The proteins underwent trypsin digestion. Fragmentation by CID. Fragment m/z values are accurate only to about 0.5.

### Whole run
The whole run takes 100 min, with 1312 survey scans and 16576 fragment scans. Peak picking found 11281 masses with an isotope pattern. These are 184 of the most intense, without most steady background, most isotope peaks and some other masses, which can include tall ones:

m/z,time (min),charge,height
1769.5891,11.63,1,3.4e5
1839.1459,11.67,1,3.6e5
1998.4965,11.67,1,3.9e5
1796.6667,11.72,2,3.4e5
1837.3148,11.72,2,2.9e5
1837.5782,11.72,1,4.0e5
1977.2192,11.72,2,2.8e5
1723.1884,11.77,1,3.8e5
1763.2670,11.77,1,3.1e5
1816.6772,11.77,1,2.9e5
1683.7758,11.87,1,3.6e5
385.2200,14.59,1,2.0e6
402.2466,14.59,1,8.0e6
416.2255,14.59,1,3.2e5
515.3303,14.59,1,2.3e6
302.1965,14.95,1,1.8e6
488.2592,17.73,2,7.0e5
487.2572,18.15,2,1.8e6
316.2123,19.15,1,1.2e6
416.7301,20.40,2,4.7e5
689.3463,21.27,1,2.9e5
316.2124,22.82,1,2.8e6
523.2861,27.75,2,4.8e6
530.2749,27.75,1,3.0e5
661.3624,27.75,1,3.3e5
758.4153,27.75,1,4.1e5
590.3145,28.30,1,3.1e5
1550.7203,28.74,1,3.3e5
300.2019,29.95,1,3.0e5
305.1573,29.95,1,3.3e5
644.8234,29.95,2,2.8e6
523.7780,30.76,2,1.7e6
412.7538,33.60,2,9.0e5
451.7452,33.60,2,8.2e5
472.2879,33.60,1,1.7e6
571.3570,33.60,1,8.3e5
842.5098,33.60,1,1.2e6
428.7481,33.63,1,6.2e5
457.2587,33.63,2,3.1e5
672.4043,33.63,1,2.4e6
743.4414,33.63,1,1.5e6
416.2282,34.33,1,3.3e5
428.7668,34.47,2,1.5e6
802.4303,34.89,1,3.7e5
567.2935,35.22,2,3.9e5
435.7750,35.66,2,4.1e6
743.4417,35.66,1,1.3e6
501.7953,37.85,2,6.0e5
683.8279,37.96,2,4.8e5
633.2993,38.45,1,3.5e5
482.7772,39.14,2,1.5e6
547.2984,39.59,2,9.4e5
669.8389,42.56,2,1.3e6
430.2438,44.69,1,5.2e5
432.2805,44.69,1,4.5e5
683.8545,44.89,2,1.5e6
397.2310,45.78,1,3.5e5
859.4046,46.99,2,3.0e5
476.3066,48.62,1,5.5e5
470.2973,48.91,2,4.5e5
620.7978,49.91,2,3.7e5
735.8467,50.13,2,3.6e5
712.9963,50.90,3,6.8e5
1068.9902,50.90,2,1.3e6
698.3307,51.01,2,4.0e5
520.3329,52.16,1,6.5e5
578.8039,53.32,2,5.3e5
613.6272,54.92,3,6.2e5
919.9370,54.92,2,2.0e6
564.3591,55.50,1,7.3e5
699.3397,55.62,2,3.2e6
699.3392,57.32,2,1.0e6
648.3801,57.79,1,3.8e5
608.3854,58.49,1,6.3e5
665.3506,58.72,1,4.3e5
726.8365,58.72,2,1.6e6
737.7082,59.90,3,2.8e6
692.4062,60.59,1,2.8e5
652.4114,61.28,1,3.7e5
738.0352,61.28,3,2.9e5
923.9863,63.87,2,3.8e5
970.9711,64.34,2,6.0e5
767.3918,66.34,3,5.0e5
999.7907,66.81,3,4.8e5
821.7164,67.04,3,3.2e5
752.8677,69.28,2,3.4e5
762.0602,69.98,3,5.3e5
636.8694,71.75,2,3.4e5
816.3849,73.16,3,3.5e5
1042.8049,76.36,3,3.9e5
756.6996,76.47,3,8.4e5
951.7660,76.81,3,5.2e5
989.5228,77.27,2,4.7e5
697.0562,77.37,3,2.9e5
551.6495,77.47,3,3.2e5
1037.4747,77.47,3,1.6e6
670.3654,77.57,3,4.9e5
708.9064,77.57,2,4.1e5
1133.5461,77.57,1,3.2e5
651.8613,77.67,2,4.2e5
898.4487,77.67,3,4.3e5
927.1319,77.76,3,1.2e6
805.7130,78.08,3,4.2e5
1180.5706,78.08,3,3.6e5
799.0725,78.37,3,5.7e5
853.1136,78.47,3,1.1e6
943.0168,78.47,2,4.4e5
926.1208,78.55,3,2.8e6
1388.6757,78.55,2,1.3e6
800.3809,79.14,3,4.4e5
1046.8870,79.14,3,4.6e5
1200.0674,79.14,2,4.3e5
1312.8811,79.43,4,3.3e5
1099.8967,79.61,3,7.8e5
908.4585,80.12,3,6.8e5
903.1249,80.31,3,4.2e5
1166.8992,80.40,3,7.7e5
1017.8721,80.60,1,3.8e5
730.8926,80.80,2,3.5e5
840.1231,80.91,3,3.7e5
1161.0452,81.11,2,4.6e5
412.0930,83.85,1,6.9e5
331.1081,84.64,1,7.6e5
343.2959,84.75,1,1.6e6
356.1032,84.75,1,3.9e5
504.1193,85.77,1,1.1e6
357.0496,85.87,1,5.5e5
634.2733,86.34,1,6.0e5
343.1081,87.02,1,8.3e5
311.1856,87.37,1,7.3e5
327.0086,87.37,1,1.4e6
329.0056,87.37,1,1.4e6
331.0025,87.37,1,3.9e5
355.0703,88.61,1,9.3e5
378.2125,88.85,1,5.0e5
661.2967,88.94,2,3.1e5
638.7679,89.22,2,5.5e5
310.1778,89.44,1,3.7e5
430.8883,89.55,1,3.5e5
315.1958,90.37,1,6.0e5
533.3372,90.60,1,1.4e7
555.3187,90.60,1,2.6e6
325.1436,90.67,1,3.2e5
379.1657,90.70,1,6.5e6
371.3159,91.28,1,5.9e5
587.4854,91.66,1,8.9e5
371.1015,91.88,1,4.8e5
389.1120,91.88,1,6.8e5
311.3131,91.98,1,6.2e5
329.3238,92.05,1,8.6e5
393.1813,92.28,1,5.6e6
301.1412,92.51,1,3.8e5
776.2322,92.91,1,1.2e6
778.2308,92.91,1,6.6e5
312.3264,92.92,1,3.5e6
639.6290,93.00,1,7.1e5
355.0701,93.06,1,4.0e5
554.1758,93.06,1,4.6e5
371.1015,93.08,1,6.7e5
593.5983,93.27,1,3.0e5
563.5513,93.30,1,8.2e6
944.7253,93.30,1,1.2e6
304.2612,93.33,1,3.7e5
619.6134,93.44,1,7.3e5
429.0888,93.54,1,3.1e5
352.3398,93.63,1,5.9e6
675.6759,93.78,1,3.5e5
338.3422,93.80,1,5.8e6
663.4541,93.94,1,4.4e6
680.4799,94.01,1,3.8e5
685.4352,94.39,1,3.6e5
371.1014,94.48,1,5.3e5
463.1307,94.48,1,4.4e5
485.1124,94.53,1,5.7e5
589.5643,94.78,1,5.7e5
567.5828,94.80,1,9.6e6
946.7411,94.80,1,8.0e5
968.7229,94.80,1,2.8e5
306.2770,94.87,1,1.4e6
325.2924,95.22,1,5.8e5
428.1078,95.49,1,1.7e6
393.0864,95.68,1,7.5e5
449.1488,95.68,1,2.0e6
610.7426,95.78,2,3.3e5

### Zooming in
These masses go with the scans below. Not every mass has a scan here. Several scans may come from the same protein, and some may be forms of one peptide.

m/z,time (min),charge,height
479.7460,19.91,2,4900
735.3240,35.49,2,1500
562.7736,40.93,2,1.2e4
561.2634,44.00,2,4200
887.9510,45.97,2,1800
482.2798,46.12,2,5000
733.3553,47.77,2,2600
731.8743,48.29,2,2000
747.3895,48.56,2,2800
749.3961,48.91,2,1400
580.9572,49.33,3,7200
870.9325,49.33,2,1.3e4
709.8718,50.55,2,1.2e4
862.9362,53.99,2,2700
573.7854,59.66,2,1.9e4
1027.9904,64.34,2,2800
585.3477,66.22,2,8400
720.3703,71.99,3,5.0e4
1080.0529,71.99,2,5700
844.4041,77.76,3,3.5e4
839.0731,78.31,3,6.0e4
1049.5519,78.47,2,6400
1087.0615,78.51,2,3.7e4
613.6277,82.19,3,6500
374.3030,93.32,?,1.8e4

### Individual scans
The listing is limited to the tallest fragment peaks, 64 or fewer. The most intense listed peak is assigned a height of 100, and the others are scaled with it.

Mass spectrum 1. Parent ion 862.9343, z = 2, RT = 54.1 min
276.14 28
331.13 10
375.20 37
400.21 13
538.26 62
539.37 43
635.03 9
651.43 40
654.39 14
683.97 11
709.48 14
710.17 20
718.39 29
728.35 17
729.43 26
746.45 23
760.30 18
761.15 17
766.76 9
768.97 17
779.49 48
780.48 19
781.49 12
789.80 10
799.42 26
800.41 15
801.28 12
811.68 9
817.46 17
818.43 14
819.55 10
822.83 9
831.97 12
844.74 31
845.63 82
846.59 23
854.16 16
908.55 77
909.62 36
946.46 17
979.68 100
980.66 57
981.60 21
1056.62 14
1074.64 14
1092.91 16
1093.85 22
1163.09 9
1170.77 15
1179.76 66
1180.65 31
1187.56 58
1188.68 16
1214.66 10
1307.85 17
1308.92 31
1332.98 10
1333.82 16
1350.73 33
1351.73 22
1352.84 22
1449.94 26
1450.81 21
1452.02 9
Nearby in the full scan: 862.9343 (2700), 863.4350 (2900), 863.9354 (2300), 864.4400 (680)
Explained peaks: [(276.14, "y2"), (375.20, "y3"), (538.26, "y4"), (651.43, "y5"), (779.49, "y6"), (908.55, "y7"), (979.68, "y8"), (1179.76, "y10"), (1307.85, "y11"), (654.39, "y11++"), (768.97, "y13++"), (746.45, "b7"), (817.46, "b8"), (946.46, "b9"), (1074.64, "b10"), (1187.56, "b11"), (1350.73, "b12"), (1449.94, "b13"), (400.21, "b4-H2O"), (728.35, "b7-H2O"), (729.43, "b7-NH3"), (799.42, "b8-H2O"), (1056.62, "b10-H2O"), (718.39, "y12++ or a7"), (854.16, "precursor-H2O++"), (780.48, "y6 isotope"), (909.62, "y7 isotope"), (980.66, "y8 isotope"), (1180.65, "y10 isotope"), (1188.68, "b11 isotope"), (1351.73, "b12 isotope"), (1450.81, "b13 isotope")]
Best candidate: GMTQQSLAEQLYVTR [0.99]
Protein: Helix-turn-helix domain-containing protein (SAMN02745229_04049, A0A1M6G9R2, Butyrivibrio fibrisolvens)

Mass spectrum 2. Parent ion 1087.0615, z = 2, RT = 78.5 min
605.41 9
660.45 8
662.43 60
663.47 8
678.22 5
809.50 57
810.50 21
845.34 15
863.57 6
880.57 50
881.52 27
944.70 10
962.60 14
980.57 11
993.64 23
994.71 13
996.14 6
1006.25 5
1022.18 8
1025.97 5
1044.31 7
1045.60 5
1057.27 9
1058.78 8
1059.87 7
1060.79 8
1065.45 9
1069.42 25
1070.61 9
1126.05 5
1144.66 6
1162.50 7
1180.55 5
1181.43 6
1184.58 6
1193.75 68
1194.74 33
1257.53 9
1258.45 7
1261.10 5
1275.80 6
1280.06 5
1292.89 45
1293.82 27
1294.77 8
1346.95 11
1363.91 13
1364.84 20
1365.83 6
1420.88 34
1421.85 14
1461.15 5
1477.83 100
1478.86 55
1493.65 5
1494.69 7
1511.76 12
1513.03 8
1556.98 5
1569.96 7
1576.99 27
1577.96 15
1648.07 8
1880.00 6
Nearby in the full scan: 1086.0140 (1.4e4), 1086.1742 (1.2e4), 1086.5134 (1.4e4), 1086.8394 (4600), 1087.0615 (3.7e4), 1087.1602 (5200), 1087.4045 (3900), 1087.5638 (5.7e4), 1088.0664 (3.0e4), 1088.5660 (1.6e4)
Explained peaks: [(605.41, "y5"), (662.43, "y6"), (809.50, "y7"), (880.57, "y8"), (993.64, "y9"), (1193.75, "y11"), (1292.89, "y12"), (1363.91, "y13"), (1420.88, "y14"), (1477.83, "y15"), (1576.99, "y16"), (1648.07, "y17"), (810.50, "b9"), (881.52, "b10"), (980.57, "b11"), (1180.55, "b13"), (1364.84, "b15"), (1511.76, "b16"), (1880.00, "b20"), (962.60, "b11-H2O"), (663.47, "y6 isotope"), (994.71, "y9 isotope"), (1194.74, "y11 isotope"), (1365.83, "b15 isotope"), (1421.85, "y14 isotope"), (1478.86, "y15 isotope"), (1577.96, "y16 isotope")]
Best candidate: YSSTSAVGGAVLSLAFGPDVFK [0.99]
Protein: Glucose-6-phosphate isomerase (pgi, A0A1M5WR47, Butyrivibrio fibrisolvens)

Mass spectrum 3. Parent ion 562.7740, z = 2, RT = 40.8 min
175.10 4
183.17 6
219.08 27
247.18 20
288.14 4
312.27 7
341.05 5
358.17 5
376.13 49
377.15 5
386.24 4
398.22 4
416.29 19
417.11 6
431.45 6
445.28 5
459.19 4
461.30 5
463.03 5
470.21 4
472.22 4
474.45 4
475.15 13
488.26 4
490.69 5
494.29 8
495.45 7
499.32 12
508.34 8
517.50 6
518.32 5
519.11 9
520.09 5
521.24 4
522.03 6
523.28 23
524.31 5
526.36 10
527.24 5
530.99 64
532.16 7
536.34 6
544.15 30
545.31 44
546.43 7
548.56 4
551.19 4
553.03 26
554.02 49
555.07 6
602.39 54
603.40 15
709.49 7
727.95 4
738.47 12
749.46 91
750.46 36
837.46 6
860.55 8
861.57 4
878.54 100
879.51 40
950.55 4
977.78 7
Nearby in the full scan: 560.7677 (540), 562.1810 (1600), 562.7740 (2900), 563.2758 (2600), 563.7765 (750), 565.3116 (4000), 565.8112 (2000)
Explained peaks: [(175.10, "y1"), (288.14, "y2"), (416.29, "y3"), (545.31, "y4"), (602.39, "y5"), (749.46, "y6"), (878.54, "y7"), (247.18, "b2"), (376.13, "b3"), (523.28, "b4"), (709.49, "b6"), (837.46, "b7"), (950.55, "b8"), (398.22, "y3-H2O"), (860.55, "y7-H2O"), (358.17, "b3-H2O"), (219.08, "a2"), (554.02, "precursor-H2O++"), (377.15, "b3 isotope"), (417.11, "y3 isotope"), (524.31, "b4 isotope"), (546.43, "y4 isotope"), (603.40, "y5 isotope"), (750.46, "y6 isotope"), (861.57, "y7-H2O isotope"), (879.51, "y7 isotope")]
Best candidate: M[Oxidation]VEFGEQLR [0.99]
Protein: Helix-turn-helix domain-containing protein (SAMN02745229_04049, A0A1M6G9R2, Butyrivibrio fibrisolvens)

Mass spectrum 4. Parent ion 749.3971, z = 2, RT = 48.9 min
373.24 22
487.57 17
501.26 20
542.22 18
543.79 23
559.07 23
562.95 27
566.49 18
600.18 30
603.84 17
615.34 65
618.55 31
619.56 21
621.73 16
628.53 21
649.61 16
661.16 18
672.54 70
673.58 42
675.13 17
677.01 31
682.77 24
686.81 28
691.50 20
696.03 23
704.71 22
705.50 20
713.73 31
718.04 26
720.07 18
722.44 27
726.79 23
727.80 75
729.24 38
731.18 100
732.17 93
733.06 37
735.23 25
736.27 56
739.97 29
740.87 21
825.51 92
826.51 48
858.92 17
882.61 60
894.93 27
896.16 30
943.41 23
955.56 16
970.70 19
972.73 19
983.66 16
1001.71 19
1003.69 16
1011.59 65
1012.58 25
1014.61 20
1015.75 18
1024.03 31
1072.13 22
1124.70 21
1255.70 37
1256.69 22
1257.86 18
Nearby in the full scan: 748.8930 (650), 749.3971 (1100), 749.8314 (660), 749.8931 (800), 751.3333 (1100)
Explained peaks: [(615.34, "y5"), (825.51, "y7"), (1011.59, "y9"), (1124.70, "y10"), (562.95, "y10++"), (1255.70, "y11"), (628.53, "y11++"), (373.24, "b3"), (672.54, "b6"), (882.61, "b8"), (501.26, "y4-NH3"), (739.97, "precursor-H2O++"), (826.51, "y7 isotope"), (1012.58, "y9 isotope"), (1256.69, "y11 isotope")]
Best candidate: IQMLGEPLPNQEK as its M+1 isotope [0.99]
Protein: Trigger factor (SAMN04488494_2675, A0A1M7LS24, Xylanibacter ruminicola)

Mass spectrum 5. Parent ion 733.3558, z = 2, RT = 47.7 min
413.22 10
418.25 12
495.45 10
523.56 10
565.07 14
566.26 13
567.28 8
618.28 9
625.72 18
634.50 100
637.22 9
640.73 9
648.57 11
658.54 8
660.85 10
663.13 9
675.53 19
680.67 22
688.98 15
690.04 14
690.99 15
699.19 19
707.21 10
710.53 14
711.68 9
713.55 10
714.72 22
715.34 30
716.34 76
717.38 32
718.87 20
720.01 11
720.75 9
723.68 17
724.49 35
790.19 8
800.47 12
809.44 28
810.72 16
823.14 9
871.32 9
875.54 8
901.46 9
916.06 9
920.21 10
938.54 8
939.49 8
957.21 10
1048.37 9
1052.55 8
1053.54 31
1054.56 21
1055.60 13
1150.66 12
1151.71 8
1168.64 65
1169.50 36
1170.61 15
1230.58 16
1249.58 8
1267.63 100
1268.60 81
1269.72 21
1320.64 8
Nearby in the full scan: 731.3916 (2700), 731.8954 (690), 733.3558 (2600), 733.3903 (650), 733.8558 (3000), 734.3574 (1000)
Explained peaks: [(418.25, "y4"), (809.44, "y7"), (938.54, "y8"), (1053.54, "y9"), (1168.64, "y10"), (1267.63, "y11"), (634.50, "y11++"), (413.22, "b4"), (901.46, "b8"), (1249.58, "y11-H2O"), (1230.58, "b11-H2O"), (724.49, "precursor-H2O++"), (1054.56, "y9 isotope"), (1169.50, "y10 isotope"), (1268.60, "y11 isotope")]
Best candidate: VVVDDEEDFTVAK [0.99]
Protein: TIGR03943 family protein (SAMN02745229_00431, A0A1M5SXE6, Butyrivibrio fibrisolvens)

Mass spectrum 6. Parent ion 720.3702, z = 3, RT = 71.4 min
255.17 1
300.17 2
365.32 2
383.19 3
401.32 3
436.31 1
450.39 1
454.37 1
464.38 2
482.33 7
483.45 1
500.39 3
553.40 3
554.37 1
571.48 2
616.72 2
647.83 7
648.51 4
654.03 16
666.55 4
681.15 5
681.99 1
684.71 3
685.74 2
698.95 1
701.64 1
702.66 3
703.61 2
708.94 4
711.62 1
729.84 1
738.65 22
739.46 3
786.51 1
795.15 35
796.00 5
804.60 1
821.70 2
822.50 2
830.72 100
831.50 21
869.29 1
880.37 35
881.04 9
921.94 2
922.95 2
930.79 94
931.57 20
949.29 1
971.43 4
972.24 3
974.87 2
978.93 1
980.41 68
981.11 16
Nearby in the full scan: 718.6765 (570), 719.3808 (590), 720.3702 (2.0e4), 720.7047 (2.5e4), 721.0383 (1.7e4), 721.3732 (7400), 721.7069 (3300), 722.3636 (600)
Explained peaks: [(681.15, "y12++"), (738.65, "y13++"), (795.15, "y14++"), (830.72, "y15++"), (880.37, "y16++"), (930.79, "y17++"), (980.41, "y18++"), (654.03, "y18+++"), (300.17, "b3"), (401.32, "b4"), (500.39, "b5"), (571.48, "b6"), (383.19, "b4-H2O"), (482.33, "b5-H2O"), (553.40, "b6-H2O"), (666.55, "b7-H2O"), (483.45, "b5-H2O isotope"), (554.37, "b6-H2O isotope")]
Best candidate: SLVTVALDENNSITHDFVGK [0.99]
Protein: Small ribosomal subunit protein uS5 (rpsE, A0A1M5ZT43, Butyrivibrio fibrisolvens)

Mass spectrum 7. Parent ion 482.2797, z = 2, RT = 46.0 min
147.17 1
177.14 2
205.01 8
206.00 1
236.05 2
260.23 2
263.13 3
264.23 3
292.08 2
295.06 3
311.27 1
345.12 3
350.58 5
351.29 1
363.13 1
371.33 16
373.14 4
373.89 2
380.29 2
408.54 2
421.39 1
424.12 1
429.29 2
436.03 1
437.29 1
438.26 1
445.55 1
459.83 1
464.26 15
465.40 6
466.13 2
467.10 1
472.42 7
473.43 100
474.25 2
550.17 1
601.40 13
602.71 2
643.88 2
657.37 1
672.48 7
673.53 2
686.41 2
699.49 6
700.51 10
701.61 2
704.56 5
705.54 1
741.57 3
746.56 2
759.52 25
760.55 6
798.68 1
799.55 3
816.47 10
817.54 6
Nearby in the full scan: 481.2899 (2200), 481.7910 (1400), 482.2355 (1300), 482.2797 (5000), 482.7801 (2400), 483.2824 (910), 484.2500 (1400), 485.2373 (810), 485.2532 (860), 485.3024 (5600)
Explained peaks: [(260.23, "y2"), (472.42, "y4"), (601.40, "y5"), (672.48, "y6"), (759.52, "y7"), (816.47, "y8"), (205.01, "b2"), (741.57, "y7-H2O"), (371.33, "y7-H2O++"), (345.12, "b4-H2O"), (464.26, "a5"), (473.43, "precursor-H2O++"), (673.53, "y6 isotope"), (760.55, "y7 isotope")]
Best candidate: FGSAEVLLK [0.99]
Protein: Small ribosomal subunit protein uS5 (rpsE, A0A1M5ZT43, Butyrivibrio fibrisolvens)

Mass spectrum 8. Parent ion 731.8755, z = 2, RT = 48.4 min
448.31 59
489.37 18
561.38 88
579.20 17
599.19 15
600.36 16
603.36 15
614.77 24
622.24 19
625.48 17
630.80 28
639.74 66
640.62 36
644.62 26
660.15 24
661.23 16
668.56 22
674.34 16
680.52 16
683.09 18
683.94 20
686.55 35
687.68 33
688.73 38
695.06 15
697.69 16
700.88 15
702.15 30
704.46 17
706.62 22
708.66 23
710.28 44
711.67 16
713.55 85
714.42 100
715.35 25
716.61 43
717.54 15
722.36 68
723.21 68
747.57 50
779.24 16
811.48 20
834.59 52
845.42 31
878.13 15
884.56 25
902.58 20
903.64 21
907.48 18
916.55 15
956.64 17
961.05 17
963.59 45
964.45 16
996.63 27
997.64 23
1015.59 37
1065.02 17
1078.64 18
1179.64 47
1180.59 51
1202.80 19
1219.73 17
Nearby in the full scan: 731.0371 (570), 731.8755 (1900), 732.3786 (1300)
Explained peaks: [(448.31, "y4"), (561.38, "y5"), (747.57, "y7"), (834.59, "y8"), (963.59, "y9"), (1078.64, "y10"), (1179.64, "y11"), (902.58, "b9"), (1015.59, "b10"), (884.56, "b9-H2O"), (723.21, "precursor-H2O++"), (964.45, "y9 isotope")]
Best candidate: LAVTDESSVLGESR [0.99]
Protein: Fibro-slime domain-containing protein/pilin isopeptide linkage domain-containing protein (SAMN02745229_01975, A0A1M5Z3J3, Butyrivibrio fibrisolvens)

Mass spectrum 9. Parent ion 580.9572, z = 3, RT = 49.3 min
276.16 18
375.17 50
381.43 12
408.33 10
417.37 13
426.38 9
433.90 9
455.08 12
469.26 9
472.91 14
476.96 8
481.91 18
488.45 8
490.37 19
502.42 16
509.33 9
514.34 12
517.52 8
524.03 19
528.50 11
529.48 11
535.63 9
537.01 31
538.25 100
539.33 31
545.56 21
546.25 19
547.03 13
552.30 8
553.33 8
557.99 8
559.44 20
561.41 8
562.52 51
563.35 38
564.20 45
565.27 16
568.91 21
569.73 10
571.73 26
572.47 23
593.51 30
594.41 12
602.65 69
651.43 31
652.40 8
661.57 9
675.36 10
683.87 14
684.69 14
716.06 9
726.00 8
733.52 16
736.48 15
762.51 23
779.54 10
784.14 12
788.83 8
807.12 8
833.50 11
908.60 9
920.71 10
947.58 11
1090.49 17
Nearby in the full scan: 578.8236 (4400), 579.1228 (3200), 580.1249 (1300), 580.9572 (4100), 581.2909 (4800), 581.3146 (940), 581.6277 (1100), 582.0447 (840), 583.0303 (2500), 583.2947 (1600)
Against scan 1, this peptide measures about 16.00 Da heavier. The peaks in common include scan 1's y2, y3, y4, y5, y6 and y7. Moved by the same mass: scan 1's b10 to 1090.49.
Explained peaks: [(276.16, "y2"), (375.17, "y3"), (538.25, "y4"), (651.43, "y5"), (779.54, "y6"), (908.60, "y7"), (455.08, "y7++"), (490.37, "y8++"), (417.37, "b8++"), (1090.49, "b10"), (602.65, "b11++"), (683.87, "b12++"), (733.52, "b13++"), (784.14, "b14++"), (472.91, "b9-H2O++"), (537.01, "b10-H2O++"), (762.51, "b7 or y6-NH3"), (833.50, "b8 or y14-H2O++"), (539.33, "y4 isotope"), (652.40, "y5 isotope")]
Best candidate: GM[Oxidation]TQQSLAEQLYVTR [0.99]
Protein: Helix-turn-helix domain-containing protein (SAMN02745229_04049, A0A1M6G9R2, Butyrivibrio fibrisolvens)

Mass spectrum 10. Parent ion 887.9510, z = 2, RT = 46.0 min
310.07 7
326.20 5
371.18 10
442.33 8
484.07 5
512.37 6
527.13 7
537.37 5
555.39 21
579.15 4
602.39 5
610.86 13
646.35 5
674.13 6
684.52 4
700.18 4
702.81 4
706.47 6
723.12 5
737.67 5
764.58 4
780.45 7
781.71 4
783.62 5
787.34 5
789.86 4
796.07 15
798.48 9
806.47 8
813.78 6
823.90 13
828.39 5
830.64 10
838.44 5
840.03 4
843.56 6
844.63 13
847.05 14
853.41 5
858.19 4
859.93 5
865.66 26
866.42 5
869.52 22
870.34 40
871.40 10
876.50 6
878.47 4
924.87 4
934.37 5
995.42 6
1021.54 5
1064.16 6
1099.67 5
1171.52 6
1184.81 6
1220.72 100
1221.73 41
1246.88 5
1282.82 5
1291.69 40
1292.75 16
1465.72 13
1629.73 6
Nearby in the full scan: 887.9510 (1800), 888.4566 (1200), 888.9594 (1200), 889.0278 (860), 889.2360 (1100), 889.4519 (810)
Explained peaks: [(310.07, "y2"), (512.37, "y4"), (995.42, "y8"), (1220.72, "y10"), (610.86, "y10++"), (1291.69, "y11"), (646.35, "y11++"), (702.81, "y12++"), (796.07, "y14++"), (371.18, "b4"), (555.39, "b6"), (780.45, "b8"), (1021.54, "b10"), (1465.72, "b14"), (537.37, "b6-H2O"), (876.50, "b9-NH3"), (1221.73, "y10 isotope"), (1292.75, "y11 isotope")]
Best candidate: IAEGIAPQLQQNSDYK [0.99]
Protein: Trigger factor (SAMN04488494_2675, A0A1M7LS24, Xylanibacter ruminicola)

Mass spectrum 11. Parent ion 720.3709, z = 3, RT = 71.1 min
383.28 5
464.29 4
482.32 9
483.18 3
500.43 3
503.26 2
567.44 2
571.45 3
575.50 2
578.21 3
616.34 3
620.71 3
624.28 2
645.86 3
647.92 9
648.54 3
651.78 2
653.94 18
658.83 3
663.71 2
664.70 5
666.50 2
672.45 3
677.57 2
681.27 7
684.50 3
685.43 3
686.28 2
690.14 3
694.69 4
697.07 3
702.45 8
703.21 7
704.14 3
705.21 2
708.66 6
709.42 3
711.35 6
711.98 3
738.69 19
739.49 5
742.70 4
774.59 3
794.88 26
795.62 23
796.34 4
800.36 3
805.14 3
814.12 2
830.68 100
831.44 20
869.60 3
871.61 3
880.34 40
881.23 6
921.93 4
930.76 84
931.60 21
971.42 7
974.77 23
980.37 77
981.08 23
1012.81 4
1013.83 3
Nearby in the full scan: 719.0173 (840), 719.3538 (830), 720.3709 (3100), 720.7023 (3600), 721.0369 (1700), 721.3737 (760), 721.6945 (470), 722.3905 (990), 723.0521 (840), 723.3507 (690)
The same precursor as scan 6 and at about the same time. Recurring here: scan 6's b6, y13++, y14++, y15++, y16++, y17++, y18++ and y18+++.
Explained peaks: [(702.45, "y6"), (738.69, "y13++"), (794.88, "y14++"), (830.68, "y15++"), (880.34, "y16++"), (930.76, "y17++"), (980.37, "y18++"), (653.94, "y18+++"), (500.43, "b5"), (571.45, "b6"), (684.50, "b7"), (482.32, "b5-H2O"), (483.18, "b5-H2O isotope")]
Best candidate: SLVTVALDENNSITHDFVGK [0.90]
Protein: Small ribosomal subunit protein uS5 (rpsE, A0A1M5ZT43, Butyrivibrio fibrisolvens)

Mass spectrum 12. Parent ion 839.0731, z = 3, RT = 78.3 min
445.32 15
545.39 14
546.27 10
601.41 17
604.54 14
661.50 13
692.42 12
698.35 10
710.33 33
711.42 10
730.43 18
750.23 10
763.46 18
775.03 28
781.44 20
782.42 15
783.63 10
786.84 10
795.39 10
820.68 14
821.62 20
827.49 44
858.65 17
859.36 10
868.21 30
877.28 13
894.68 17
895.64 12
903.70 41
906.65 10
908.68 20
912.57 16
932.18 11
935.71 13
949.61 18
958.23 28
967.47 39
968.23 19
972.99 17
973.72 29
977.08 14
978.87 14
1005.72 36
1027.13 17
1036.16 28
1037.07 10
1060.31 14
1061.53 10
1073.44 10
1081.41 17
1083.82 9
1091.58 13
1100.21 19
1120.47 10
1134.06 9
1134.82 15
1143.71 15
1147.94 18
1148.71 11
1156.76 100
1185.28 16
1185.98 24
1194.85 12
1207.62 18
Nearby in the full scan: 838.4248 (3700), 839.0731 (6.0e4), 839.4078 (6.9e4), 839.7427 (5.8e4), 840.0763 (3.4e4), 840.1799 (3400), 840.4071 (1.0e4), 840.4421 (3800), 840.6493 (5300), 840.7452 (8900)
Explained peaks: [(445.32, "y4"), (601.41, "y6"), (730.43, "y7"), (1120.47, "y10"), (1207.62, "y11"), (604.54, "y11++"), (661.50, "y12++"), (775.03, "y14++"), (868.21, "y15++"), (903.70, "y16++"), (977.08, "y17++"), (1005.72, "y18++"), (710.33, "b6"), (781.44, "b7"), (967.47, "b8"), (698.35, "b12++"), (958.23, "b16++"), (1036.16, "b18++"), (1100.21, "b19++"), (1156.76, "b20++"), (1185.28, "b21++"), (711.42, "b6 isotope")]
Best candidate: VMFQGFAWNLNSFDQEGVQLGK [0.99]
Protein: Glucose-6-phosphate isomerase (pgi, A0A1M5WR47, Butyrivibrio fibrisolvens)

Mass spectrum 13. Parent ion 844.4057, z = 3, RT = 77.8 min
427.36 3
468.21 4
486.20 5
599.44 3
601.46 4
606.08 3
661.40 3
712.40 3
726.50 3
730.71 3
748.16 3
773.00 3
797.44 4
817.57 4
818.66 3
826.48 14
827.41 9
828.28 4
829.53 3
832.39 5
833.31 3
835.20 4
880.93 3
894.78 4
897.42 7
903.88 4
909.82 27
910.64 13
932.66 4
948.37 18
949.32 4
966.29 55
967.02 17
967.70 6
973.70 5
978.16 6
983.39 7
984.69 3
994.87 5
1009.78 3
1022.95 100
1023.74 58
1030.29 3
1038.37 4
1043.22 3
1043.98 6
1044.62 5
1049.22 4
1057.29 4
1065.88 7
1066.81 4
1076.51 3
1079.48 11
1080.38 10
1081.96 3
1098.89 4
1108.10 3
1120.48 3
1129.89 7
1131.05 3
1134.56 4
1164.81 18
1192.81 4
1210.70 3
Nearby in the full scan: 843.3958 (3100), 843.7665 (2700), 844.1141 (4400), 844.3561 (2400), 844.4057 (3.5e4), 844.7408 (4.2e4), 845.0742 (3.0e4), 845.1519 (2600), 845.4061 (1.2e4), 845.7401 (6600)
Compared with scan 12, the neutral mass is about 16.00 Da heavier. Recurring here: that scan's y6, y10 and y12++. Moved by the same mass, divided by the ion's charge: that scan's b7 to 797.44, b8 to 983.39, b16++ to 966.29, b20++ to 1164.81.
Explained peaks: [(601.46, "y6"), (1120.48, "y10"), (661.40, "y12++"), (797.44, "b7"), (983.39, "b8"), (1210.70, "b10"), (966.29, "b16++"), (1164.81, "b20++"), (712.40, "y7-H2O"), (1079.48, "b9-H2O")]
Best candidate: VM[Oxidation]FQGFAWNLNSFDQEGVQLGK [0.90]
Protein: Glucose-6-phosphate isomerase (pgi, A0A1M5WR47, Butyrivibrio fibrisolvens)

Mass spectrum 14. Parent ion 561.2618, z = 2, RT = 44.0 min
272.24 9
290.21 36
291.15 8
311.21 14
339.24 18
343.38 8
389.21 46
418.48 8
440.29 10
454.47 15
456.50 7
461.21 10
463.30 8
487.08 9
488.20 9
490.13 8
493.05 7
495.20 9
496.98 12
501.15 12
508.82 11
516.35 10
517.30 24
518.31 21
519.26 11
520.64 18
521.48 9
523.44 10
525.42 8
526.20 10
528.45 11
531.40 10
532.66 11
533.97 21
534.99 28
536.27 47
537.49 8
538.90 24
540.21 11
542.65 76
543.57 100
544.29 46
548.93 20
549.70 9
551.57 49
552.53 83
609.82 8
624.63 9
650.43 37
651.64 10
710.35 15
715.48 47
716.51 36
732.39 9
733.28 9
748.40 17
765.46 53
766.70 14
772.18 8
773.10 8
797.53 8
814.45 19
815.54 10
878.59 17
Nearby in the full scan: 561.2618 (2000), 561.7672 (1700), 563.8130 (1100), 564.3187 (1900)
Explained peaks: [(290.21, "y2"), (389.21, "y3"), (536.27, "y4"), (650.43, "y5"), (765.46, "y6"), (878.59, "y7"), (496.98, "y8++"), (733.28, "b6"), (272.24, "y2-H2O"), (339.24, "b3-H2O"), (814.45, "b7-H2O"), (552.53, "precursor-H2O++"), (815.54, "b7-H2O isotope")]
Best candidate: ENIDNFVDR [0.98]
Protein: Trigger factor (SAMN04488494_2675, A0A1M7LS24, Xylanibacter ruminicola)

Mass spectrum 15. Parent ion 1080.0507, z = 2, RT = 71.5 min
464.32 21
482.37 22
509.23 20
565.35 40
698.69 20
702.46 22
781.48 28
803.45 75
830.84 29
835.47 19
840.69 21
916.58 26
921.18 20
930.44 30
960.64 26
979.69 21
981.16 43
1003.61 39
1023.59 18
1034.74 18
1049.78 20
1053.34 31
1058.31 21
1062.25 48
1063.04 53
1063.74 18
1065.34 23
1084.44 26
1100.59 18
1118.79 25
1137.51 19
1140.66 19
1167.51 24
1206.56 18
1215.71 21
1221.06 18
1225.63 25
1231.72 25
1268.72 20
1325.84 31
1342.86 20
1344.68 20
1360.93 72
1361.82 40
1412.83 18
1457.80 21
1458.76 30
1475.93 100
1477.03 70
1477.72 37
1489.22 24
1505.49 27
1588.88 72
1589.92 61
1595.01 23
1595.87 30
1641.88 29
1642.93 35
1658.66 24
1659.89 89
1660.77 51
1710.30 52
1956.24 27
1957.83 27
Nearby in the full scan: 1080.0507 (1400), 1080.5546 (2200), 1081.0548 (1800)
The same neutral mass as scan 11, at another charge and at about the same time. Shared peaks include scan 11's y6, y15++ and y17++.
Explained peaks: [(565.35, "y5"), (702.46, "y6"), (803.45, "y7"), (916.58, "y8"), (1003.61, "y9"), (1231.72, "y11"), (1360.93, "y12"), (1475.93, "y13"), (1588.88, "y14"), (1659.89, "y15"), (830.84, "y15++"), (930.44, "y17++"), (1457.80, "b14"), (1595.01, "b15"), (1100.59, "y10-NH3"), (1458.76, "y13-NH3"), (1641.88, "y15-H2O"), (482.37, "b5-H2O"), (781.48, "b8-H2O"), (1225.63, "b12-H2O"), (1215.71, "a12"), (1361.82, "y12 isotope"), (1477.03, "y13 isotope"), (1589.92, "y14 isotope"), (1660.77, "y15 isotope")]
Best candidate: SLVTVALDENNSITHDFVGK [0.99]
Protein: Small ribosomal subunit protein uS5 (rpsE, A0A1M5ZT43, Butyrivibrio fibrisolvens)

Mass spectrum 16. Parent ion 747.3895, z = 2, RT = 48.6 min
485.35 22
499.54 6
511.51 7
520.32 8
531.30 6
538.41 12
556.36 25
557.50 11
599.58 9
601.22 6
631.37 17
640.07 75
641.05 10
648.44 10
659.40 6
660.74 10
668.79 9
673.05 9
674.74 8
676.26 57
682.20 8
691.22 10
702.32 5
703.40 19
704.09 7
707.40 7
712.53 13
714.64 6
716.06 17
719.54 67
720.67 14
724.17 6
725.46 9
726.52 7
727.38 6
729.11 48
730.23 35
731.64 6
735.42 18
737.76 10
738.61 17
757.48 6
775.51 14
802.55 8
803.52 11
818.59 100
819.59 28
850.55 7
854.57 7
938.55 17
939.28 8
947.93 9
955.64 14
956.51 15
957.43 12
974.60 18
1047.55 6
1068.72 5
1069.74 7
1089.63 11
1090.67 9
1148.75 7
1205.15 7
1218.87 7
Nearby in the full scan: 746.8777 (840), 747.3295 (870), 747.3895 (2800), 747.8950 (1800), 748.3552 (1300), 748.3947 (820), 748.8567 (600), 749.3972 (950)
Explained peaks: [(485.35, "y5"), (556.36, "y6"), (719.54, "y7"), (818.59, "y8"), (974.60, "y10"), (1089.63, "y11"), (520.32, "b5"), (676.26, "b7"), (775.51, "b8"), (938.55, "b9"), (538.41, "y6-H2O"), (702.32, "y7-NH3"), (659.40, "b7-NH3"), (757.48, "b8-H2O"), (648.44, "a7"), (738.61, "precursor-H2O++"), (557.50, "y6 isotope"), (720.67, "y7 isotope"), (819.59, "y8 isotope"), (1090.67, "y11 isotope")]
Best candidate: IYGADGVVYAPAAAR [0.99]
Protein: Formate--tetrahydrofolate ligase (fhs, A0A1M5PPP1, Butyrivibrio fibrisolvens)

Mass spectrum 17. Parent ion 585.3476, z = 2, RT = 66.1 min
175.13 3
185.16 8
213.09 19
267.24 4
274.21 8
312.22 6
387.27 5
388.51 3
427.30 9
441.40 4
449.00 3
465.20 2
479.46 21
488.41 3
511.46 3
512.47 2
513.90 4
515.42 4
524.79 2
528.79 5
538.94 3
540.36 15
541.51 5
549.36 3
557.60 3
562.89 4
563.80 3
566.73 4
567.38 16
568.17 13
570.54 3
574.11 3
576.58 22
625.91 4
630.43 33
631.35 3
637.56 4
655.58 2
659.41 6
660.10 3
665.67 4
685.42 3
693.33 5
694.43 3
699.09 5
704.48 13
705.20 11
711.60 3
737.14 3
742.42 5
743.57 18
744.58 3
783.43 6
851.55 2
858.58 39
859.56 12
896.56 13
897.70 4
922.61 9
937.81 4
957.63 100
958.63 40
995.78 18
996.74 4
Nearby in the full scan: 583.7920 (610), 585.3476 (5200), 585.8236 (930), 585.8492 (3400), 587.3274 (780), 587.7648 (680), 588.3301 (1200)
Explained peaks: [(175.13, "y1"), (274.21, "y2"), (387.27, "y3"), (515.42, "y4"), (630.43, "y5"), (743.57, "y6"), (858.58, "y7"), (957.63, "y8"), (479.46, "y8++"), (213.09, "b2"), (312.22, "b3"), (427.30, "b4"), (540.36, "b5"), (783.43, "b7"), (896.56, "b8"), (995.78, "b9"), (185.16, "a2"), (576.58, "precursor-H2O++"), (541.51, "b5 isotope"), (631.35, "y5 isotope"), (744.58, "y6 isotope"), (859.56, "y7 isotope"), (897.70, "b8 isotope"), (958.63, "y8 isotope"), (996.74, "b9 isotope")]
Best candidate: IVVDIDQLVR [0.99]
Protein: Type VII secretion effector, SACOL2603 family (SAMN02745229_00382, A0A1M5SSB3, Butyrivibrio fibrisolvens)

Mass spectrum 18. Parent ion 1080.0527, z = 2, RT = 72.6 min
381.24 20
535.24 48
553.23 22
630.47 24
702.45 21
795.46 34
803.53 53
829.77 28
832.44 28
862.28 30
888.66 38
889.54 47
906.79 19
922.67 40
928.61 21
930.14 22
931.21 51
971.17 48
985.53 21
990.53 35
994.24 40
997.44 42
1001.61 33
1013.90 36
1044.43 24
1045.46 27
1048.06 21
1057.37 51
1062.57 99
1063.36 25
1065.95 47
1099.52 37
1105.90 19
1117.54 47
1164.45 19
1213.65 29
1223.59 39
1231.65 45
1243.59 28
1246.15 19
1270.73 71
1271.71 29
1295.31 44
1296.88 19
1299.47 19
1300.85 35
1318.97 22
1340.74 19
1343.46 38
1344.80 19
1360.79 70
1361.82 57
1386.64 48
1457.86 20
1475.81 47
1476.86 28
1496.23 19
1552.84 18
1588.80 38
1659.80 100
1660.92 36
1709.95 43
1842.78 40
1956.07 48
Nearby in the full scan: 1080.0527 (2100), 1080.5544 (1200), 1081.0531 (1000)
The same precursor as scan 15. Shared peaks include that scan's b14, y6, y7, y11, y12, y13, y14 and y15.
Explained peaks: [(702.45, "y6"), (803.53, "y7"), (1117.54, "y10"), (1231.65, "y11"), (1360.79, "y12"), (1475.81, "y13"), (1588.80, "y14"), (1659.80, "y15"), (928.61, "b9"), (1243.59, "b12"), (1457.86, "b14"), (1709.95, "b16"), (1956.07, "b18"), (985.53, "y9-H2O"), (1213.65, "y11-H2O"), (1361.82, "y12 isotope"), (1476.86, "y13 isotope"), (1660.92, "y15 isotope")]
Best candidate: SLVTVALDENNSITHDFVGK [0.99]
Protein: Small ribosomal subunit protein uS5 (rpsE, A0A1M5ZT43, Butyrivibrio fibrisolvens)

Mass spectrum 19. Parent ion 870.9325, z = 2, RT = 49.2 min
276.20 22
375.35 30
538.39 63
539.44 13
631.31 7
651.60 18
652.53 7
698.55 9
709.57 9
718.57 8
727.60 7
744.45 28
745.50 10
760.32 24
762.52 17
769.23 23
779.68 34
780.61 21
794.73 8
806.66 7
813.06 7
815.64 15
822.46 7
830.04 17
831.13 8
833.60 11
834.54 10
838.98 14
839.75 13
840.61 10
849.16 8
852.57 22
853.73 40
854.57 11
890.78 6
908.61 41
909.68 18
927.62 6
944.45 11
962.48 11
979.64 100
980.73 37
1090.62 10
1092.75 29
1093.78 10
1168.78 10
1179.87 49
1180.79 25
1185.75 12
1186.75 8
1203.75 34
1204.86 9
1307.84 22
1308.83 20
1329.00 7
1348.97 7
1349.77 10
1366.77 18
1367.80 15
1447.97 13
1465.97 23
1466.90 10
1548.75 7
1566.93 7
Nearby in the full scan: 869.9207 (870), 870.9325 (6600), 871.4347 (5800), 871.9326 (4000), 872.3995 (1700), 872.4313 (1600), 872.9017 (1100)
The same neutral mass as scan 9, in a different charge state and at about the same time. Shared peaks include scan 9's b10, y2, y3, y4, y5, y6 and y7.
Explained peaks: [(276.20, "y2"), (375.35, "y3"), (538.39, "y4"), (651.60, "y5"), (779.68, "y6"), (908.61, "y7"), (979.64, "y8"), (1092.75, "y9"), (1179.87, "y10"), (1307.84, "y11"), (718.57, "y12++"), (769.23, "y13++"), (762.52, "b7"), (833.60, "b8"), (962.48, "b9"), (1090.62, "b10"), (1203.75, "b11"), (1366.77, "b12"), (1465.97, "b13"), (1566.93, "b14"), (709.57, "y12-H2O++"), (631.31, "b6-H2O"), (744.45, "b7-H2O"), (944.45, "b9-H2O"), (1185.75, "b11-H2O"), (1349.77, "b12-NH3"), (1548.75, "b14-H2O"), (539.44, "y4 isotope"), (652.53, "y5 isotope"), (780.61, "y6 isotope"), (909.68, "y7 isotope"), (980.73, "y8 isotope"), (1093.78, "y9 isotope"), (1180.79, "y10 isotope"), (1204.86, "b11 isotope"), (1308.83, "y11 isotope"), (1367.80, "b12 isotope"), (1466.90, "b13 isotope")]
Best candidate: GM[Oxidation]TQQSLAEQLYVTR [0.99]
Protein: Helix-turn-helix domain-containing protein (SAMN02745229_04049, A0A1M6G9R2, Butyrivibrio fibrisolvens)

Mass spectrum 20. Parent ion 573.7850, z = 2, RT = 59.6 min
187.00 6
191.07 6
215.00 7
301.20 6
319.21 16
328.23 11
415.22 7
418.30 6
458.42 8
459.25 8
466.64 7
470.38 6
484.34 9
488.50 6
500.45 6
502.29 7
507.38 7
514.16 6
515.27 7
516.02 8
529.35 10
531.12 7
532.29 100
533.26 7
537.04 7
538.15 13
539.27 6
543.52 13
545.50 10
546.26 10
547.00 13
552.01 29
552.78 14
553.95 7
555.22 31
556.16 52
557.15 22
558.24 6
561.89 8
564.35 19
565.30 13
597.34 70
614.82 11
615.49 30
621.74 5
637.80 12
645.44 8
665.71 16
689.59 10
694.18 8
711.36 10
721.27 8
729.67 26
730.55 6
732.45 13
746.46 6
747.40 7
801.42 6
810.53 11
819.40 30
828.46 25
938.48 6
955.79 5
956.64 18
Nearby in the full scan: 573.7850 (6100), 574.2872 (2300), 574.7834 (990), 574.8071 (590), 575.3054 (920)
Explained peaks: [(191.07, "y2"), (319.21, "y3"), (418.30, "y4"), (532.29, "y5"), (645.44, "y6"), (732.45, "y7"), (819.40, "y8"), (215.00, "b2"), (328.23, "b3"), (415.22, "b4"), (502.29, "b5"), (615.49, "b6"), (828.46, "b8"), (956.64, "b9"), (301.20, "y3-H2O"), (514.16, "y5-H2O"), (515.27, "y5-NH3"), (801.42, "y8-H2O"), (484.34, "b5-H2O"), (597.34, "b6-H2O"), (711.36, "b7-H2O"), (810.53, "b8-H2O"), (938.48, "b9-H2O"), (533.26, "y5 isotope")]
Best candidate: DVISSINVQGD [0.99]
Protein: Type VII secretion effector, SACOL2603 family (SAMN02745229_00382, A0A1M5SSB3, Butyrivibrio fibrisolvens)

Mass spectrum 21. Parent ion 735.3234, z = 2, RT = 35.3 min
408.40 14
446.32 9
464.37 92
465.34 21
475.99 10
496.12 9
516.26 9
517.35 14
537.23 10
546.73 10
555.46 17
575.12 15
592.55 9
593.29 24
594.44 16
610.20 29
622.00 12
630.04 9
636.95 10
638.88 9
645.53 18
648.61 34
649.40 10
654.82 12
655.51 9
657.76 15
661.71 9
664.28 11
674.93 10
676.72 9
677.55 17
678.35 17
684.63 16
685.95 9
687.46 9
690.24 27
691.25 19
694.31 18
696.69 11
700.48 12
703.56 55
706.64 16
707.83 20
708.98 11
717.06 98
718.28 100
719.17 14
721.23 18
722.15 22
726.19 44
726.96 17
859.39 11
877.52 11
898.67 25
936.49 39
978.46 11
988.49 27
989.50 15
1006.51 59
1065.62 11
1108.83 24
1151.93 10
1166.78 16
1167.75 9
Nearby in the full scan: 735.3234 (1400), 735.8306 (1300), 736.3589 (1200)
Explained peaks: [(464.37, "y4"), (593.29, "y5"), (706.64, "y6"), (936.49, "y8"), (1065.62, "y9"), (1166.78, "y10"), (685.95, "y12++"), (877.52, "b8"), (1006.51, "b9"), (446.32, "y4-H2O"), (516.26, "b5-H2O"), (859.39, "b8-H2O"), (988.49, "b9-H2O"), (726.19, "precursor-H2O++"), (465.34, "y4 isotope"), (989.50, "b9-H2O isotope"), (1167.75, "y10 isotope")]
Best candidate: VGM[Oxidation]TEDDIEPYGK [0.99]
Protein: Formate--tetrahydrofolate ligase (fhs, A0A1M5PPP1, Butyrivibrio fibrisolvens)

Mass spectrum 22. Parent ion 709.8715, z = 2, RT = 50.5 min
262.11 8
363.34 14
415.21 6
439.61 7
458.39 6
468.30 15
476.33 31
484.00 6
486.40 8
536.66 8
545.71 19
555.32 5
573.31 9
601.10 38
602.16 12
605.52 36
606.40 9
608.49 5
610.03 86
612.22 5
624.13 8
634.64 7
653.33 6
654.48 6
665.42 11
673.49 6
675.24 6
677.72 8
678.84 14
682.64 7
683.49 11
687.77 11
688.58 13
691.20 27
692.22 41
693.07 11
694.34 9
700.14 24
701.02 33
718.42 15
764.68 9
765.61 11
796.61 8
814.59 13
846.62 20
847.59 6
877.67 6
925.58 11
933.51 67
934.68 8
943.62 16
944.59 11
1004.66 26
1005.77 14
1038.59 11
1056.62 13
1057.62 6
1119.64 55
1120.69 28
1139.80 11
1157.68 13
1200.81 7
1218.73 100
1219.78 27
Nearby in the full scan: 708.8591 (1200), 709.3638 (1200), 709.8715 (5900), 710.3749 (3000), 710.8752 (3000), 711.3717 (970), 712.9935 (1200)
Explained peaks: [(262.11, "y2"), (363.34, "y3"), (476.33, "y4"), (605.52, "y5"), (718.42, "y6"), (846.62, "y7"), (933.51, "y8"), (1004.66, "y9"), (1119.64, "y10"), (1218.73, "y11"), (610.03, "y11++"), (415.21, "b4"), (486.40, "b5"), (573.31, "b6"), (814.59, "b8"), (943.62, "b9"), (1056.62, "b10"), (1157.68, "b11"), (1200.81, "y11-H2O"), (601.10, "y11-H2O++"), (468.30, "b5-H2O"), (555.32, "b6-H2O"), (683.49, "b7-H2O"), (796.61, "b8-H2O"), (925.58, "b9-H2O"), (1038.59, "b10-H2O"), (1139.80, "b11-H2O"), (673.49, "a7"), (701.02, "precursor-H2O++"), (606.40, "y5 isotope"), (847.59, "y7 isotope"), (934.68, "y8 isotope"), (944.59, "b9 isotope"), (1005.77, "y9 isotope"), (1057.62, "b10 isotope"), (1120.69, "y10 isotope"), (1219.78, "y11 isotope")]
Best candidate: TVVDASQLELTDK [0.99]
Protein: Small ribosomal subunit protein uS5 (rpsE, A0A1M5ZT43, Butyrivibrio fibrisolvens)

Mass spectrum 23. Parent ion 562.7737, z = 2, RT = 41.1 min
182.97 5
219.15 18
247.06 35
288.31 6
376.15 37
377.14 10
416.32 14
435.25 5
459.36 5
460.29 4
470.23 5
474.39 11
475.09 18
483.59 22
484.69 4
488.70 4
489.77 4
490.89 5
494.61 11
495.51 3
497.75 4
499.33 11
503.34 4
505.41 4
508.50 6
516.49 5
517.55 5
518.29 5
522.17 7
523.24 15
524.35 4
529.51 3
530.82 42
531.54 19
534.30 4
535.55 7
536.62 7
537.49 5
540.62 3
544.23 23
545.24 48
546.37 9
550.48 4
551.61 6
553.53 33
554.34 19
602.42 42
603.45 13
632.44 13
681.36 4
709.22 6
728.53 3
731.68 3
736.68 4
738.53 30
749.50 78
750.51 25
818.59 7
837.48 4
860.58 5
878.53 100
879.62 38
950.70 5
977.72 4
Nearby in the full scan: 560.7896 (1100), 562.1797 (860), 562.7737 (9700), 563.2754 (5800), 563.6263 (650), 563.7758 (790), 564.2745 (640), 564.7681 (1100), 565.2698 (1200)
The same precursor as scan 3 and at about the same time. Shared peaks include scan 3's b6, b7, y2, y3, y4, y5, y6 and y7.
Explained peaks: [(288.31, "y2"), (416.32, "y3"), (545.24, "y4"), (602.42, "y5"), (749.50, "y6"), (878.53, "y7"), (247.06, "b2"), (376.15, "b3"), (523.24, "b4"), (709.22, "b6"), (837.48, "b7"), (860.58, "y7-H2O"), (219.15, "a2"), (681.36, "a6"), (553.53, "precursor-H2O++"), (377.14, "b3 isotope"), (524.35, "b4 isotope"), (546.37, "y4 isotope"), (603.45, "y5 isotope"), (750.51, "y6 isotope"), (879.62, "y7 isotope")]
Best candidate: M[Oxidation]VEFGEQLR [0.99]
Protein: Helix-turn-helix domain-containing protein (SAMN02745229_04049, A0A1M6G9R2, Butyrivibrio fibrisolvens)

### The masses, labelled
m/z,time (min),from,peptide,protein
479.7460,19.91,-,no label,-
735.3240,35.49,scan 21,VGM[Oxidation]TEDDIEPYGK,fhs
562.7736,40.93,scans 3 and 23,M[Oxidation]VEFGEQLR,Helix-turn-helix domain-containing protein (A0A1M6G9R2)
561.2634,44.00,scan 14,ENIDNFVDR,Trigger factor (A0A1M7LS24)
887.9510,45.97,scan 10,IAEGIAPQLQQNSDYK,Trigger factor (A0A1M7LS24)
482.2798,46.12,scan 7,FGSAEVLLK,rpsE
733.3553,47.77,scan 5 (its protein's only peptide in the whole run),VVVDDEEDFTVAK,TIGR03943 family protein (A0A1M5SXE6) (rests on one peptide)
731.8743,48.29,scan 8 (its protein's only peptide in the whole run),LAVTDESSVLGESR,Fibro-slime domain-containing protein/pilin isopeptide linkage domain-containing protein (A0A1M5Z3J3) (rests on one peptide)
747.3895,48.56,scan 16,IYGADGVVYAPAAAR,fhs
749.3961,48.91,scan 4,IQMLGEPLPNQEK as its M+1 isotope,Trigger factor (A0A1M7LS24)
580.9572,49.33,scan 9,GM[Oxidation]TQQSLAEQLYVTR,Helix-turn-helix domain-containing protein (A0A1M6G9R2)
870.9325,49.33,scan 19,GM[Oxidation]TQQSLAEQLYVTR,Helix-turn-helix domain-containing protein (A0A1M6G9R2)
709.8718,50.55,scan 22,TVVDASQLELTDK,rpsE
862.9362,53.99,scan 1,GMTQQSLAEQLYVTR,Helix-turn-helix domain-containing protein (A0A1M6G9R2)
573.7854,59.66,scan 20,DVISSINVQGD,"Type VII secretion effector, SACOL2603 family (A0A1M5SSB3)"
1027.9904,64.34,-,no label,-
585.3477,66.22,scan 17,IVVDIDQLVR,"Type VII secretion effector, SACOL2603 family (A0A1M5SSB3)"
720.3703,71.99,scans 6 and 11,SLVTVALDENNSITHDFVGK,rpsE
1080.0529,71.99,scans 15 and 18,SLVTVALDENNSITHDFVGK,rpsE
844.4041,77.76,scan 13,VM[Oxidation]FQGFAWNLNSFDQEGVQLGK,pgi
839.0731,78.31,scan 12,VMFQGFAWNLNSFDQEGVQLGK,pgi
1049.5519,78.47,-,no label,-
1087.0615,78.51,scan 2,YSSTSAVGGAVLSLAFGPDVFK,pgi
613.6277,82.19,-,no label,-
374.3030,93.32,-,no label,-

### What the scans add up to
- Scans 1, 3, 9, 19 and 23: 2 peptides of Helix-turn-helix domain-containing protein (SAMN02745229_04049, A0A1M6G9R2, Butyrivibrio fibrisolvens). These scans cover residues 1-9 and 16-30 of its 304 residues.
- Scans 2, 12 and 13: 2 peptides of Glucose-6-phosphate isomerase (pgi, A0A1M5WR47, Butyrivibrio fibrisolvens). These scans cover residues 272-293 and 482-503 of its 527 residues.
- Scans 4, 10 and 14: 3 peptides of Trigger factor (SAMN04488494_2675, A0A1M7LS24, Xylanibacter ruminicola). These scans cover residues 84-96, 288-303 and 412-420 of its 453 residues.
- Scans 6, 7, 11, 15, 18 and 22: 3 peptides of Small ribosomal subunit protein uS5 (rpsE, A0A1M5ZT43, Butyrivibrio fibrisolvens). These scans cover residues 4-16 and 72-100 of its 169 residues.
- Scans 16 and 21: 2 peptides of Formate--tetrahydrofolate ligase (fhs, A0A1M5PPP1, Butyrivibrio fibrisolvens). These scans cover residues 23-35 and 455-469 of its 556 residues.
- Scans 17 and 20: 2 peptides of Type VII secretion effector, SACOL2603 family (SAMN02745229_00382, A0A1M5SSB3, Butyrivibrio fibrisolvens). These scans cover residues 4-13 and 70-80 of its 80 residues.